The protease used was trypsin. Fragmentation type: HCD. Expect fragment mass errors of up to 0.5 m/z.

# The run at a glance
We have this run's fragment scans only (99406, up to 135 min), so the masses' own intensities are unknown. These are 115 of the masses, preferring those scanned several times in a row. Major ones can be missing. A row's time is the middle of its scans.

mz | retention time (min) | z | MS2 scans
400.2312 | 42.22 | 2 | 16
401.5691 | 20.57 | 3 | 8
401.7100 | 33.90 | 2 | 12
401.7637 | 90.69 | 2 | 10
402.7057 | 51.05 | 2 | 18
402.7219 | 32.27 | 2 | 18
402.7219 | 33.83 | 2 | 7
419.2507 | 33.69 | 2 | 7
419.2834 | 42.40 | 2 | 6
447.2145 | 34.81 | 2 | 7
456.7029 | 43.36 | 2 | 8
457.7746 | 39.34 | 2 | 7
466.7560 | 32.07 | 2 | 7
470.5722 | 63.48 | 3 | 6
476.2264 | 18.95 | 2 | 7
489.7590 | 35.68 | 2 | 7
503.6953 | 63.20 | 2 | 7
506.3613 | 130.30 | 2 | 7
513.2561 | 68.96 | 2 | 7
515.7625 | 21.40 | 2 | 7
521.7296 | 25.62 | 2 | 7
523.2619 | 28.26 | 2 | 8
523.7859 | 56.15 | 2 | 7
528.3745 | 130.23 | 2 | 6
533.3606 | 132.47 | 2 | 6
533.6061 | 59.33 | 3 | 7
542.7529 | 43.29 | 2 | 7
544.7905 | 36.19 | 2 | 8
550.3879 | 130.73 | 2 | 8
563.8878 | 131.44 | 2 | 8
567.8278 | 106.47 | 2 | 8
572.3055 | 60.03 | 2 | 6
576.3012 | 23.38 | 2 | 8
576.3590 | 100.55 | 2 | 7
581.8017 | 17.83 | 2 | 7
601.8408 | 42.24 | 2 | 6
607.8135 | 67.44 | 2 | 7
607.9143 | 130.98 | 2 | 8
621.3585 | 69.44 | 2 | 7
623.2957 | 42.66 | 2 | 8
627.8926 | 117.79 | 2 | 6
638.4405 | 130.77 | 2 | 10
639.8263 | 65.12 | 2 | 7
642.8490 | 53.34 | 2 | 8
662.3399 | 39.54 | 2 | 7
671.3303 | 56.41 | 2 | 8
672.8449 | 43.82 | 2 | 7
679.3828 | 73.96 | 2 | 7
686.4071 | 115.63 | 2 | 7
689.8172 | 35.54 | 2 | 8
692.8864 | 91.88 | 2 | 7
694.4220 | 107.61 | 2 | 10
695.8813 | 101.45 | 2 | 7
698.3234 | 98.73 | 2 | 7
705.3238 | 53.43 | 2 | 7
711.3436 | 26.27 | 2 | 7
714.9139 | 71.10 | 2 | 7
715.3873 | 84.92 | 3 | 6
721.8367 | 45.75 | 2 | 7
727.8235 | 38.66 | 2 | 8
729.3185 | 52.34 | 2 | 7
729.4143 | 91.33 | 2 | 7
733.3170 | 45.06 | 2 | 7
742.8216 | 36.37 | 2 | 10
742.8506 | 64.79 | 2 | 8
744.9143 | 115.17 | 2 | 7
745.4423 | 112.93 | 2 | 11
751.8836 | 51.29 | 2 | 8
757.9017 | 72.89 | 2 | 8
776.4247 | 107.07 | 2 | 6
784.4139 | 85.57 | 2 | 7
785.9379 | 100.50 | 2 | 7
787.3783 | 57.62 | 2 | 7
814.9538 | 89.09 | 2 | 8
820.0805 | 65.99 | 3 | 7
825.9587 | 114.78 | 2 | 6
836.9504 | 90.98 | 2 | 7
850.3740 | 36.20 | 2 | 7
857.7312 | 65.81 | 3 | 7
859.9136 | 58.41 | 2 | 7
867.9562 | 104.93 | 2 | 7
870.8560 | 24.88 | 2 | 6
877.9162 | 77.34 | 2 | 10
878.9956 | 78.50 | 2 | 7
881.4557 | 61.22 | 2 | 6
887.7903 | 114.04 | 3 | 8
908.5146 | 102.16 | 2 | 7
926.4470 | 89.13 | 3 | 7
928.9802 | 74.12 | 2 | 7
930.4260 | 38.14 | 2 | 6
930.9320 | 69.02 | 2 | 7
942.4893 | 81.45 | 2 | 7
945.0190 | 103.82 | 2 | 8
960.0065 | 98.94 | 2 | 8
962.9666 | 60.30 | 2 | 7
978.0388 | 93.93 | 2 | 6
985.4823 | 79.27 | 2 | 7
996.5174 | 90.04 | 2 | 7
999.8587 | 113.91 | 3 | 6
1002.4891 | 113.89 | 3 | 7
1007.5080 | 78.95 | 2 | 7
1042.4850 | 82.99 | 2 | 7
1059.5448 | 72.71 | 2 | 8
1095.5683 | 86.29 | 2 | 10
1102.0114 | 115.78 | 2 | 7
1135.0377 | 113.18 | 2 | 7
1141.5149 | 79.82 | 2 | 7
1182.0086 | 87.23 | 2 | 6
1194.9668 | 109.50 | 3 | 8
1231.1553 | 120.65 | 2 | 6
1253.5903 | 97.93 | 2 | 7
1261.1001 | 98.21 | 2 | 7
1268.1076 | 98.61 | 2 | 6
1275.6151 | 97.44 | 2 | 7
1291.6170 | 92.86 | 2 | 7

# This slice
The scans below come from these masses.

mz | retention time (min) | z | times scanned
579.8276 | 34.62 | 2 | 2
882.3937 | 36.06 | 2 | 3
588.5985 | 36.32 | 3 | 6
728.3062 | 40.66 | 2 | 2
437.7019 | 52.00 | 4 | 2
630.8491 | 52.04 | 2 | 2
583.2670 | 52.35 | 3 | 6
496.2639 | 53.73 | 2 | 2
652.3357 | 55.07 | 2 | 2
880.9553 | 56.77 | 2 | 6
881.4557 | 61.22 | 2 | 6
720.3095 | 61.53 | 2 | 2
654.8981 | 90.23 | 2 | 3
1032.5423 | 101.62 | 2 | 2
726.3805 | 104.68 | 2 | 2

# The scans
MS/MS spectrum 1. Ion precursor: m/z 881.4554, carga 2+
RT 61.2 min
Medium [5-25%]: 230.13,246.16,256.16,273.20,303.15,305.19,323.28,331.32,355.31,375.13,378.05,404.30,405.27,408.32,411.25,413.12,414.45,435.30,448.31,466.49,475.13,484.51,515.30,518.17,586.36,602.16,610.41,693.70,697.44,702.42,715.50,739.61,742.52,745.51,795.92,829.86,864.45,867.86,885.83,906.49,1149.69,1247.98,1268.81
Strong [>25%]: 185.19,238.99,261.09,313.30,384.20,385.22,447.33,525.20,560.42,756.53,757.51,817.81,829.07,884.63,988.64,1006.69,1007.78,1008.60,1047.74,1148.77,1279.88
Peak identities:
y2	261.09
y4	447.33
y4 isotope	448.31
b5	515.30
y5	560.42
a6	586.36
b7-18	697.44
b7	715.50
y7	756.53
y8	884.63
b9-18	988.64
b9	1006.69
b9 isotope	1007.78
y9	1047.74
y10	1148.77
y10 isotope	1149.69
Proposed peptide: IN(deam)GTQVTYQPVIADNK
Match probability: 0.95

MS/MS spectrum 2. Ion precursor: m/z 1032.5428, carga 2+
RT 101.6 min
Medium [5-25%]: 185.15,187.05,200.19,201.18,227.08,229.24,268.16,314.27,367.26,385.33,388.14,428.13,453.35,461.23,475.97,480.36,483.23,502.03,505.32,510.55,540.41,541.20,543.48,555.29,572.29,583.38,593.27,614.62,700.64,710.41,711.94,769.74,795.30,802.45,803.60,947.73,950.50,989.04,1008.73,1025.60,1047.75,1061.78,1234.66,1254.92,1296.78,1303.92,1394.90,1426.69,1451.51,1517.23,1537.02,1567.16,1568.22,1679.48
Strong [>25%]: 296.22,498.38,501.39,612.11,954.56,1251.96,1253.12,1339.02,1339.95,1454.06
Peak identities:
y2-17	229.24
b3-18	296.22
b3	314.27
b4-18	367.26
b4	385.33
b5-18	480.36
b5	498.38
y5	501.39
y6	572.29
a6	583.38
b6-18	593.27
y9	954.56
y10	1025.60
y12-17	1234.66
y12	1251.96
y12 isotope	1253.12
y13	1339.02
y13 isotope	1339.95
Proposed peptide: EALALLDSPEAPWVAPGTAR
Match probability: 0.99

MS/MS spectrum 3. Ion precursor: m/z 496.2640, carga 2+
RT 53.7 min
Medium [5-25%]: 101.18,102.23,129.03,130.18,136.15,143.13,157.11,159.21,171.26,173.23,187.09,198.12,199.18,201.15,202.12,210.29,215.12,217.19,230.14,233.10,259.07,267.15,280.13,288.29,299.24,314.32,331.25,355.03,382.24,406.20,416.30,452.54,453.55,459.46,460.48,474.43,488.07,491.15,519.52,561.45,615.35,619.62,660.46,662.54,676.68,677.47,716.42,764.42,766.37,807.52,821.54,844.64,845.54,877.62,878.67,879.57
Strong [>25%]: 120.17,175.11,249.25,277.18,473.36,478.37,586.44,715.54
Peak identities:
y1-18	157.11
y1	175.11
a2	249.25
b2-18	259.07
b2	277.18
y2	288.29
b3	406.20
y4	416.30
y5	473.36
y5 isotope	474.43
y6	586.44
b6-18	615.35
y7	715.54
y7 isotope	716.42
y8	844.64
y8 isotope	845.54
Proposed peptide: FEELGGAIR
Match probability: 0.99

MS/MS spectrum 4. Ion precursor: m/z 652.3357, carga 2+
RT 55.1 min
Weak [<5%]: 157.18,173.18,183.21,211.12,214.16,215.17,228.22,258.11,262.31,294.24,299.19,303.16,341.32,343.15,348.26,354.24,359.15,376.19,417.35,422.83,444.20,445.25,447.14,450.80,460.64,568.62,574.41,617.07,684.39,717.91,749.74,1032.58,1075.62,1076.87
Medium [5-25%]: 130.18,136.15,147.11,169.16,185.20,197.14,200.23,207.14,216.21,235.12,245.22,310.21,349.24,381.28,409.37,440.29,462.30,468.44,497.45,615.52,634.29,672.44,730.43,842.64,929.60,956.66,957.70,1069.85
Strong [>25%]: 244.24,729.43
Peak identities:
y1-17	130.18
y1	147.11
a2	207.14
b2	235.12
y2-18	244.24
y2	262.31
b3	348.26
b4-18	444.20
b4-17	445.25
y4	447.14
b4	462.30
y7	672.44
y8	729.43
y8 isotope	730.43
y9	842.64
y10	956.66
y10 isotope	957.70
Proposed peptide: YALNIGGPAGQDK
Match probability: 0.99

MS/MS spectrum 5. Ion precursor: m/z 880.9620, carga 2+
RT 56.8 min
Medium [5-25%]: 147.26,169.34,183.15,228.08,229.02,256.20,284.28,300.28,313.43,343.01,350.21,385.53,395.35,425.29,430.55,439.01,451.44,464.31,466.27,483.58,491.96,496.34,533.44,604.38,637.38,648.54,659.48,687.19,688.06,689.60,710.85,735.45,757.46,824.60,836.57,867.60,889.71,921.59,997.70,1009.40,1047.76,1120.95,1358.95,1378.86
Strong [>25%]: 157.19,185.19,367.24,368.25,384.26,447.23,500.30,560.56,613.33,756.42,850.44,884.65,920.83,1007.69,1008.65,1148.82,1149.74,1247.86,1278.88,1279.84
Compared with scan 1, the neutral mass is about 0.99 Da lighter. The peaks in common include that scan's y4, y5, y7, y8, y9 and y10.
Peak identities:
y1	147.26
b2	228.08
b4-18	368.25
y4	447.23
b5-18	496.34
y5	560.56
b6	613.33
y6	659.48
y7	756.42
y7 isotope	757.46
y15^2	824.60
y8-17	867.60
y8	884.65
y9	1047.76
y10	1148.82
y10 isotope	1149.74
y11	1247.86
Proposed peptide: INGTQVTYQPVIADNK
Match probability: 0.99

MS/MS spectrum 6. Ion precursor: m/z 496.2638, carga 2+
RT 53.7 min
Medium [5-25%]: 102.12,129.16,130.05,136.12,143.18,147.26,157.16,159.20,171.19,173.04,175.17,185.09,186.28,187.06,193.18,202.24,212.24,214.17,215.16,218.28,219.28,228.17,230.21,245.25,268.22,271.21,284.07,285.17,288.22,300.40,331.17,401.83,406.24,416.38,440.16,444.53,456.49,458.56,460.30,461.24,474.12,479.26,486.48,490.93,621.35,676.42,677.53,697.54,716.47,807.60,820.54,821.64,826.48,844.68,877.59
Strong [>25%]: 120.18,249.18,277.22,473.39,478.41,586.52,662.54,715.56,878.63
The same precursor as scan 3 and at about the same time. The peaks in common include scan 3's b3, y1, y2, y4, y5, y6, y7 and y8.
Peak identities:
y1-18	157.16
y1	175.17
a2	249.18
b2	277.22
y2	288.22
b3	406.24
y4	416.38
y5-17	456.49
y5	473.39
y6	586.52
a7	676.42
y7-18	697.54
y7	715.56
y7 isotope	716.47
y8-18	826.48
y8	844.68
Proposed peptide: FEELGGAIR
Match probability: 0.99

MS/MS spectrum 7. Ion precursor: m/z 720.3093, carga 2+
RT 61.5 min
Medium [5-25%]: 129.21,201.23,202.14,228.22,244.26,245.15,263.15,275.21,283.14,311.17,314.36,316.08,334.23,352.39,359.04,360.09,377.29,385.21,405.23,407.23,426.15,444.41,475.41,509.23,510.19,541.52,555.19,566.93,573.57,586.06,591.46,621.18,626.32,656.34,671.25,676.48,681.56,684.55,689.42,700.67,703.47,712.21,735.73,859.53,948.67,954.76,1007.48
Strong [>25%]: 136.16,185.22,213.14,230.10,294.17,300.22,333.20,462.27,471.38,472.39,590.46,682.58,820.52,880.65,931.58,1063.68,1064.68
Peak identities:
y1-18	129.21
a2	202.14
b2-17	213.14
b2	230.10
y3	333.20
b3	377.29
y4	462.27
y5	590.46
y5 isotope	591.46
y6	689.42
y7	820.52
y9	1063.68
y9 isotope	1064.68
Proposed peptide: DNFDQMVQEGEK
Match probability: 0.99

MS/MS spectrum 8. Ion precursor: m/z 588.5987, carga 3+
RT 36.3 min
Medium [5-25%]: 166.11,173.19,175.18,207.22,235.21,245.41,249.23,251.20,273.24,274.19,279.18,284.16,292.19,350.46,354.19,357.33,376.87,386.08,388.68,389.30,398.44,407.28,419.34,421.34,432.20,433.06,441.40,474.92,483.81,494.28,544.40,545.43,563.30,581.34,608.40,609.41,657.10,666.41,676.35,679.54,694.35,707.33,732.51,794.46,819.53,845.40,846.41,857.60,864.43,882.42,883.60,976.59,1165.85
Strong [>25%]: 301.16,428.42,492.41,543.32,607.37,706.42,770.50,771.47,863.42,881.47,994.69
Peak identities:
y1	175.18
a2	273.24
b2	301.16
b6^2	354.19
y6^2	386.08
y3	421.34
b8-18^2	432.20
b8^2	441.40
y4	492.41
y5	607.37
y5 isotope	608.40
y13^2	732.51
y6	770.50
y6 isotope	771.47
b7	794.46
b8-18	863.42
b8-18 isotope	864.43
b8	881.47
b8 isotope	882.42
y7	883.60
b9-18	976.59
b9	994.69
Proposed peptide: YHPHGDSSIYDAM(ox)VR
Match probability: 0.99

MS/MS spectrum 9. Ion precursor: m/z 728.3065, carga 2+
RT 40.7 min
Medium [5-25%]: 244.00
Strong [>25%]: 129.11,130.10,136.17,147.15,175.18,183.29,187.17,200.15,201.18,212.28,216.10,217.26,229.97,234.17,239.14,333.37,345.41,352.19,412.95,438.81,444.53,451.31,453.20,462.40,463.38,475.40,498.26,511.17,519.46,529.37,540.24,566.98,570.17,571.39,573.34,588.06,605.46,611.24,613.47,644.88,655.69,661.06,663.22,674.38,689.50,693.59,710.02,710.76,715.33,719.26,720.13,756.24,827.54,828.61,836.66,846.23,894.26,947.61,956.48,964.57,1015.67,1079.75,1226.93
Compared with scan 7, this peptide measures about 15.99 Da heavier. The peaks in common include that scan's y3, y4 and y6. Moved by the same mass: scan 7's y7 to 836.66, y9 to 1079.75.
Peak identities:
y1	147.15
b2-18	212.28
y3	333.37
y6^2	345.41
y4	462.40
b4-17	475.40
y9^2	540.24
y6	689.50
prec-18^2	719.26
y7	836.66
y8-17	947.61
y8	964.57
y9	1079.75
y10	1226.93
Proposed peptide: DNFDQM(ox)VQEGEK
Match probability: 0.99

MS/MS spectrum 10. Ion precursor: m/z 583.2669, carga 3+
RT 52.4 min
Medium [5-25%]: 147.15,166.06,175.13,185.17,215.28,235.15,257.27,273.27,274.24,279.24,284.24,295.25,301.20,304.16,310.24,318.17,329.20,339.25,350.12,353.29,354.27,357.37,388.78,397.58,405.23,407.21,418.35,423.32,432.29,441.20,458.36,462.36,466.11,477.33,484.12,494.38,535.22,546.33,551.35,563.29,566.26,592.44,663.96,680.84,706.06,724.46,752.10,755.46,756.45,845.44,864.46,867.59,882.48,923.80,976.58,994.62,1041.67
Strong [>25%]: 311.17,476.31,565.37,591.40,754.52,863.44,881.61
Compared with scan 8, this peptide measures about 16.00 Da lighter. The peaks in common include scan 8's b2, b6^2, b8, b8^2, b9 and y1. Shifted by that mass: that scan's y3 to 405.23, y4 to 476.31, y5 to 591.40, y6 to 754.52, y7 to 867.59.
Peak identities:
y1	175.13
y2-17	257.27
a2	273.27
y2	274.24
b2	301.20
b6^2	354.27
b7-18^2	388.78
y3	405.23
b8-18^2	432.29
b8^2	441.20
y4-18	458.36
y4	476.31
y4 isotope	477.33
b4	535.22
y5	591.40
y13^2	724.46
y6	754.52
y6 isotope	755.46
b8-18	863.44
b8-18 isotope	864.46
y7	867.59
b8	881.61
b8 isotope	882.48
b9-18	976.58
b9	994.62
y9	1041.67
Proposed peptide: YHPHGDSSIYDAMVR
Match probability: 0.99

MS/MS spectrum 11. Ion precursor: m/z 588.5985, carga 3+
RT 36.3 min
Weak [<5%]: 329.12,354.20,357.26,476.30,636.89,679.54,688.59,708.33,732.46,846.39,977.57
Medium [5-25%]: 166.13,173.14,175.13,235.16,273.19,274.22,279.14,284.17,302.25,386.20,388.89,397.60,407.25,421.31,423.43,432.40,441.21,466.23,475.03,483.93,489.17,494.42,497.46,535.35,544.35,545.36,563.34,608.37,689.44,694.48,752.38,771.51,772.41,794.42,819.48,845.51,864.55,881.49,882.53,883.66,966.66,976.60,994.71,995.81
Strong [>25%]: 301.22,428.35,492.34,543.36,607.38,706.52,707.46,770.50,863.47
Same precursor as scan 8 and at about the same time. Shared peaks include that scan's b8^2, b9, y3, y4, y5, y6, y7 and y13^2.
Peak identities:
a2	273.19
b2	301.22
y3	421.31
b8-18^2	432.40
b8^2	441.21
y4	492.34
b4	535.35
y5	607.38
y5 isotope	608.37
b11^2	636.89
b6-18	689.44
y13^2	732.46
y6-18	752.38
y6	770.50
y6 isotope	771.51
b7	794.42
b8-18	863.47
b8-18 isotope	864.55
b8	881.49
b8 isotope	882.53
y7	883.66
b9-18	976.60
b9-18 isotope	977.57
b9	994.71
b9 isotope	995.81
Proposed peptide: YHPHGDSSIYDAM(ox)VR
Match probability: 0.99

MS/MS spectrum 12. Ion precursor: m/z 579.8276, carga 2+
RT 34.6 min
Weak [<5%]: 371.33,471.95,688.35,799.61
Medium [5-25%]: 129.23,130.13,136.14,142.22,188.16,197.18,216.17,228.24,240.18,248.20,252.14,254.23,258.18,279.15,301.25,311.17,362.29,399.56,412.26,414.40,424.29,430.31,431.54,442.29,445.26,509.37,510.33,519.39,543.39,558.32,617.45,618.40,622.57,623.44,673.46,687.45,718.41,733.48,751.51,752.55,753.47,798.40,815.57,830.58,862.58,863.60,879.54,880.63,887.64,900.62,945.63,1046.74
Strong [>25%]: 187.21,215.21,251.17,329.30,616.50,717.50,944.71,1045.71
Peak identities:
a2	187.21
b2-18	197.18
b2	215.21
b3-18	254.23
a4	301.25
b4	329.30
a5	414.40
b5-18	424.29
y4-18	430.31
b5	442.29
y5	519.39
b6	543.39
y6	616.50
y6 isotope	617.45
b7-18	622.57
y7	717.50
y7 isotope	718.41
y8	830.58
y9	887.64
y10	944.71
y10 isotope	945.63
y11	1045.71
y11 isotope	1046.74
Proposed peptide: ITGGITPAATTR
Match probability: 0.99

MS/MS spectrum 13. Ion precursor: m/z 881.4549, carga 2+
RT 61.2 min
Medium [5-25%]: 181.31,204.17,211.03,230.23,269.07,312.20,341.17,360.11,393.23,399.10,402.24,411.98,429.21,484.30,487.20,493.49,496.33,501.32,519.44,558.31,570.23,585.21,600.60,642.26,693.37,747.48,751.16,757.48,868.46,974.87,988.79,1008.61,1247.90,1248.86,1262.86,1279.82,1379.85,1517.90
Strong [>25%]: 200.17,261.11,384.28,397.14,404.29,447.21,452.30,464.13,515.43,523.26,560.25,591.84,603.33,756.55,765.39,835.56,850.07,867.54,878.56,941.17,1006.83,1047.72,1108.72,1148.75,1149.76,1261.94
Same precursor as scan 1 and at about the same time. Recurring here: scan 1's b5, b9, y2, y4, y5, y7, y9 and y10.
Peak identities:
b2-18	211.03
y2	261.11
b3-17	269.07
y4	447.21
b5	515.43
y5	560.25
y7	756.55
y7 isotope	757.48
b8	878.56
b9	1006.83
y9	1047.72
y10	1148.75
y10 isotope	1149.76
y11	1247.90
Proposed peptide: IN(deam)GTQVTYQPVIADNK
Match probability: 0.85
Lower-ranked matches: INGTQ(deam)VTYQPVIADNK 0.15
The doubt is over which residue is modified.

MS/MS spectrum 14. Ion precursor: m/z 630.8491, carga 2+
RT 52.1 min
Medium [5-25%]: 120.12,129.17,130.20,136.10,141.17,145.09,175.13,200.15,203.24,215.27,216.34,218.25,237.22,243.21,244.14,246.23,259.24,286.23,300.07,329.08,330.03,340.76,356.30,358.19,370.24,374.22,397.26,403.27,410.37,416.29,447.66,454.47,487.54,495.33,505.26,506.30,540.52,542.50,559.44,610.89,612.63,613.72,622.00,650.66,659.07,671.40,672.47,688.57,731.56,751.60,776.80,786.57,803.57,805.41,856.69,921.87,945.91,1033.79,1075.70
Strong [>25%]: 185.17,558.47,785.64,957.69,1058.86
Peak identities:
y1 or a2	175.13
b2-18	185.17
b2	203.24
y2	246.23
b3-18	286.23
y6-18	540.52
y6	558.47
y6 isotope	559.44
prec-18^2	622.00
y7	671.40
y8	785.64
y8 isotope	786.57
y9	856.69
y10	957.69
y11	1058.86
Proposed peptide: TTTTANIGAALAR
Match probability: 0.99

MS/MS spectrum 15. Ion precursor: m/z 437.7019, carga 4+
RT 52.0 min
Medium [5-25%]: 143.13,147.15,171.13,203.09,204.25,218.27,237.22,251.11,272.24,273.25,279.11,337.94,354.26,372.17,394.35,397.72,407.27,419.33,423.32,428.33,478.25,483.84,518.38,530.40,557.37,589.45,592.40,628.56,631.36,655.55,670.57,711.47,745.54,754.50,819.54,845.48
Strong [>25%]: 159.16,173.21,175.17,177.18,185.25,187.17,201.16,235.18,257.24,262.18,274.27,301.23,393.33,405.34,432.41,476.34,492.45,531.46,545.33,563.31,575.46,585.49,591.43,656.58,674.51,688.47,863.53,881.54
The same neutral mass as scan 10, in a different charge state and at about the same time. Shared peaks include scan 10's b6^2, b8, y1, y2, y3, y4, y5 and y6.
Peak identities:
y1	175.17
y2-17	257.24
a2	273.25
y2	274.27
b2	301.23
b6^2	354.26
b7^2	397.72
y3	405.34
y4	476.34
b13^3	492.45
y5	591.43
y6	754.50
b8	881.54
Proposed peptide: YHPHGDSSIYDAMVR
Match probability: 0.99

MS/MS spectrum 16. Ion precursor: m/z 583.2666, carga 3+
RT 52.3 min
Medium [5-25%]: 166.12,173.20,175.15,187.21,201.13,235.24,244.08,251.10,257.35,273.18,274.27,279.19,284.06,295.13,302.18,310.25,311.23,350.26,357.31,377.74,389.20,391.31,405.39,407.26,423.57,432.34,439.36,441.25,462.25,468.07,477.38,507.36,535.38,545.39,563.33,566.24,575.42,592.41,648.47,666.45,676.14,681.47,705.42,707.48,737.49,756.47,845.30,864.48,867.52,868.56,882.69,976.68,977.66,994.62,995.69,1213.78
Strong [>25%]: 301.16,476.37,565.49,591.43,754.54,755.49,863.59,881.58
The same neutral mass as scan 15, in a different charge state and at about the same time. Shared peaks include that scan's b2, b8, y1, y3, y4, y5 and y6.
Peak identities:
y1	175.15
y2-17	257.35
a2	273.18
b2	301.16
y6^2	377.74
y3	405.39
b8-18^2	432.34
b8^2	441.25
y4	476.37
y4 isotope	477.38
a4	507.36
b4	535.38
y5	591.43
y12^2	676.14
b6	707.48
y6-17	737.49
y6	754.54
y6 isotope	755.49
y7	867.52
y7 isotope	868.56
b8	881.58
b8 isotope	882.69
b9	994.62
b9 isotope	995.69
y11	1213.78
Proposed peptide: YHPHGDSSIYDAMVR
Match probability: 0.99

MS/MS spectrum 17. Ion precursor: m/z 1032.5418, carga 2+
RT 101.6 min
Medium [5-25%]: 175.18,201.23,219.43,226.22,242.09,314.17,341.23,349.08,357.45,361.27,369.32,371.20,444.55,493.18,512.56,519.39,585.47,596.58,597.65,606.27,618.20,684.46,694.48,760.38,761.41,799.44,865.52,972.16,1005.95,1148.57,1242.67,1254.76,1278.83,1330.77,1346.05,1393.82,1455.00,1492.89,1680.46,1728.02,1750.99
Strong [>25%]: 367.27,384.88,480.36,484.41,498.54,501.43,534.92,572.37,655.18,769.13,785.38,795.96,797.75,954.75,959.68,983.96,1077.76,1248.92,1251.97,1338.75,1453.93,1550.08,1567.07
Same precursor as scan 2 and at about the same time. The peaks in common include that scan's b3, b5, y5, y6, y9, y12 and y13.
Peak identities:
y1	175.18
b2	201.23
b3	314.17
a4	357.45
b4-18	367.27
b5-18	480.36
y5-17	484.41
b5	498.54
y5	501.43
y6	572.37
y9	954.75
y12	1251.97
y13	1338.75
b13	1393.82
y14	1453.93
y14 isotope	1455.00
b14	1492.89
y15	1567.07
y17	1750.99
Proposed peptide: EALALLDSPEAPWVAPGTAR
Match probability: 0.99

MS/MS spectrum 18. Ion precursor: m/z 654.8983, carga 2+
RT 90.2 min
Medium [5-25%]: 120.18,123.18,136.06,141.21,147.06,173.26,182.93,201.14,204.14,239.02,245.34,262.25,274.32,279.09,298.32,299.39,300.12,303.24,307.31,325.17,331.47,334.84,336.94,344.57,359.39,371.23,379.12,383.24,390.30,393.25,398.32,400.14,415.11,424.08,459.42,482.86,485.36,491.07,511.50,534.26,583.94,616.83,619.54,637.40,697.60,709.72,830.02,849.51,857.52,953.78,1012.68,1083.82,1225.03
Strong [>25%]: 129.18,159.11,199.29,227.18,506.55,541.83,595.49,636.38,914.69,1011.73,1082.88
Peak identities:
y1-18	129.18
a2	199.29
y2	204.14
b2	227.18
b3	298.32
y3	303.24
y5	459.42
y11^2	506.55
y9	857.52
y10	914.69
y11	1011.73
y11 isotope	1012.68
y12	1082.88
y12 isotope	1083.82
Proposed peptide: LLAPGGDLLGVVGK
Match probability: 0.99

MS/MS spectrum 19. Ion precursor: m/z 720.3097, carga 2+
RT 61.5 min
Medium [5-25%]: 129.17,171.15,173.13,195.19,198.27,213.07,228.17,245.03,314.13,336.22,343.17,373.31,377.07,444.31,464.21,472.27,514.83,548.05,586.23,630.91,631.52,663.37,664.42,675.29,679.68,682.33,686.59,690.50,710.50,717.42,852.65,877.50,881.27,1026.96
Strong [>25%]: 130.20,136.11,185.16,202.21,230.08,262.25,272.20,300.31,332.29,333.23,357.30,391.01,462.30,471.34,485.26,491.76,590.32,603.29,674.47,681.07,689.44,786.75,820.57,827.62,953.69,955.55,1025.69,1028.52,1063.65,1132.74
Same precursor as scan 7 and at about the same time. The peaks in common include that scan's b2, b3, y4, y5, y6, y7 and y9.
Peak identities:
y1-18	129.17
a2	202.21
b2-17	213.07
b2	230.08
b3	377.07
y4-18	444.31
y4	462.30
a4	464.21
y5	590.32
b5-17	603.29
y6	689.44
y6 isotope	690.50
y7	820.57
y9	1063.65
Proposed peptide: DNFDQMVQEGEK
Match probability: 0.99

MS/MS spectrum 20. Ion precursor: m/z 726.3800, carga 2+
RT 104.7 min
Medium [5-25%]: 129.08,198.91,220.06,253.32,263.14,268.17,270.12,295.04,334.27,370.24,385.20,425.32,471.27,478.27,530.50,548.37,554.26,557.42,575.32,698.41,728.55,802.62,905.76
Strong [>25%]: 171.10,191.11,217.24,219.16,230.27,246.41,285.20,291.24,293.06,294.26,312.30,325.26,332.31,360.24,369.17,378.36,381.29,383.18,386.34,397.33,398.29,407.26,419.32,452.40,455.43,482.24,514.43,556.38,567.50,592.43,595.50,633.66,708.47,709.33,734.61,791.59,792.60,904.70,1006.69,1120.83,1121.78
Peak identities:
a2	191.11
b2	219.16
y3	291.24
b3	332.31
y4	378.36
a4	419.32
b5-18	530.50
b5	548.37
y7	734.61
y8	791.59
y8 isotope	792.60
y9	904.70
y9 isotope	905.76
y11	1120.83
y11 isotope	1121.78
Proposed peptide: AFIDTLGGLWSSGK
Match probability: 0.99

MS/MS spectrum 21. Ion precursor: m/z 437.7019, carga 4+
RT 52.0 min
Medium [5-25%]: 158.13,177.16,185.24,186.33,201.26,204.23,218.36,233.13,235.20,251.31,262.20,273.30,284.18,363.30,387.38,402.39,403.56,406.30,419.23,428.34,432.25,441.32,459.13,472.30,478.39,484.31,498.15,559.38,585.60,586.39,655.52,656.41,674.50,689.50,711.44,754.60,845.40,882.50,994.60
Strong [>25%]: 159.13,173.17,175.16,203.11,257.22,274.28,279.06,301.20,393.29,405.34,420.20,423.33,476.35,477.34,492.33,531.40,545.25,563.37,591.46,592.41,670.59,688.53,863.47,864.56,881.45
Same precursor as scan 15 and at about the same time. The peaks in common include that scan's b2, b8, b13^3, y1, y2, y3, y4 and y5.
Peak identities:
y1-17	158.13
y1	175.16
y2-17	257.22
a2	273.30
y2	274.28
b2	301.20
y3	405.34
y3 isotope	406.30
b8-18^2	432.25
b8^2	441.32
y4	476.35
y4 isotope	477.34
b13^3	492.33
b9^2	498.15
y5	591.46
b8	881.45
b9	994.60
Proposed peptide: YHPHGDSSIYDAMVR
Match probability: 0.99

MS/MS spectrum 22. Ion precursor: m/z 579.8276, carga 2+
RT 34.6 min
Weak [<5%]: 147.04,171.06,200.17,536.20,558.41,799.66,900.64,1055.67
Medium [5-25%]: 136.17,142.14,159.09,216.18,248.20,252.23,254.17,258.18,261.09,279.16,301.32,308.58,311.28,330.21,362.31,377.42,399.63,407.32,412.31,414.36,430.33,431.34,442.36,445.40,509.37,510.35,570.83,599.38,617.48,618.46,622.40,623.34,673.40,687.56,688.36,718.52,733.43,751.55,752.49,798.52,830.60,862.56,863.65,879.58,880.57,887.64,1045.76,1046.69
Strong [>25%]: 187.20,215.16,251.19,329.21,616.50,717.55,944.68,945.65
Same precursor as scan 12 and at about the same time. Recurring here: that scan's b4, b5, y6, y7, y8, y9, y10 and y11.
Peak identities:
a2	187.20
b2	215.16
a4	301.32
b4-18	311.28
b4	329.21
y3	377.42
a5	414.36
y4-18	430.33
y4-17	431.34
b5	442.36
prec-18^2	570.83
y6-17	599.38
y6	616.50
y6 isotope	617.48
b7-18	622.40
b7-18 isotope	623.34
y7	717.55
y7 isotope	718.52
y8	830.60
y9	887.64
y10	944.68
y10 isotope	945.65
y11	1045.76
y11 isotope	1046.69
Proposed peptide: ITGGITPAATTR
Match probability: 0.99

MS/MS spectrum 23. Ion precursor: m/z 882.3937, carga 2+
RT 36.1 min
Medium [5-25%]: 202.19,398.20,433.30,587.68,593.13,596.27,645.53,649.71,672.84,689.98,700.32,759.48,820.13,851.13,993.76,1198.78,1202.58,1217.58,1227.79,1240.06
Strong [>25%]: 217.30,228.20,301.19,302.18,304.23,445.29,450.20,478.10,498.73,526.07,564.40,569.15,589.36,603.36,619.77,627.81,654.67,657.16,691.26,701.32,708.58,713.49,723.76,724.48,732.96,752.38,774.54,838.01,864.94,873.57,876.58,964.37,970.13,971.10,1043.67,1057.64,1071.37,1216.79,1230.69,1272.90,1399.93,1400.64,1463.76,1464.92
Peak identities:
b2	301.19
b3	398.20
y6-18	752.38
prec-18^2	873.57
y9	1057.64
y13	1463.76
Proposed peptide: YHPHGDSSIYDAM(ox)VR
Match probability: 0.90

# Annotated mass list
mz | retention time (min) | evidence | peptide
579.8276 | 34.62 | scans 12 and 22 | ITGGITPAATTR
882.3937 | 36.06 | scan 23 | YHPHGDSSIYDAM(ox)VR
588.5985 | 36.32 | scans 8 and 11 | YHPHGDSSIYDAM(ox)VR
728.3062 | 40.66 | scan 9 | DNFDQM(ox)VQEGEK
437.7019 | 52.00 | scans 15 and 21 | YHPHGDSSIYDAMVR
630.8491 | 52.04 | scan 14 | TTTTANIGAALAR
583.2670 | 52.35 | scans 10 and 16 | YHPHGDSSIYDAMVR
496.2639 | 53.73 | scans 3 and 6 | FEELGGAIR
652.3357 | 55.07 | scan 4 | YALNIGGPAGQDK
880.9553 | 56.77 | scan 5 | INGTQVTYQPVIADNK
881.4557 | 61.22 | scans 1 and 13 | IN(deam)GTQVTYQPVIADNK
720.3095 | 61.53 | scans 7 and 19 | DNFDQMVQEGEK
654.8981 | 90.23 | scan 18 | LLAPGGDLLGVVGK
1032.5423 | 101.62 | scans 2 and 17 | EALALLDSPEAPWVAPGTAR
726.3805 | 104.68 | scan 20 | AFIDTLGGLWSSGK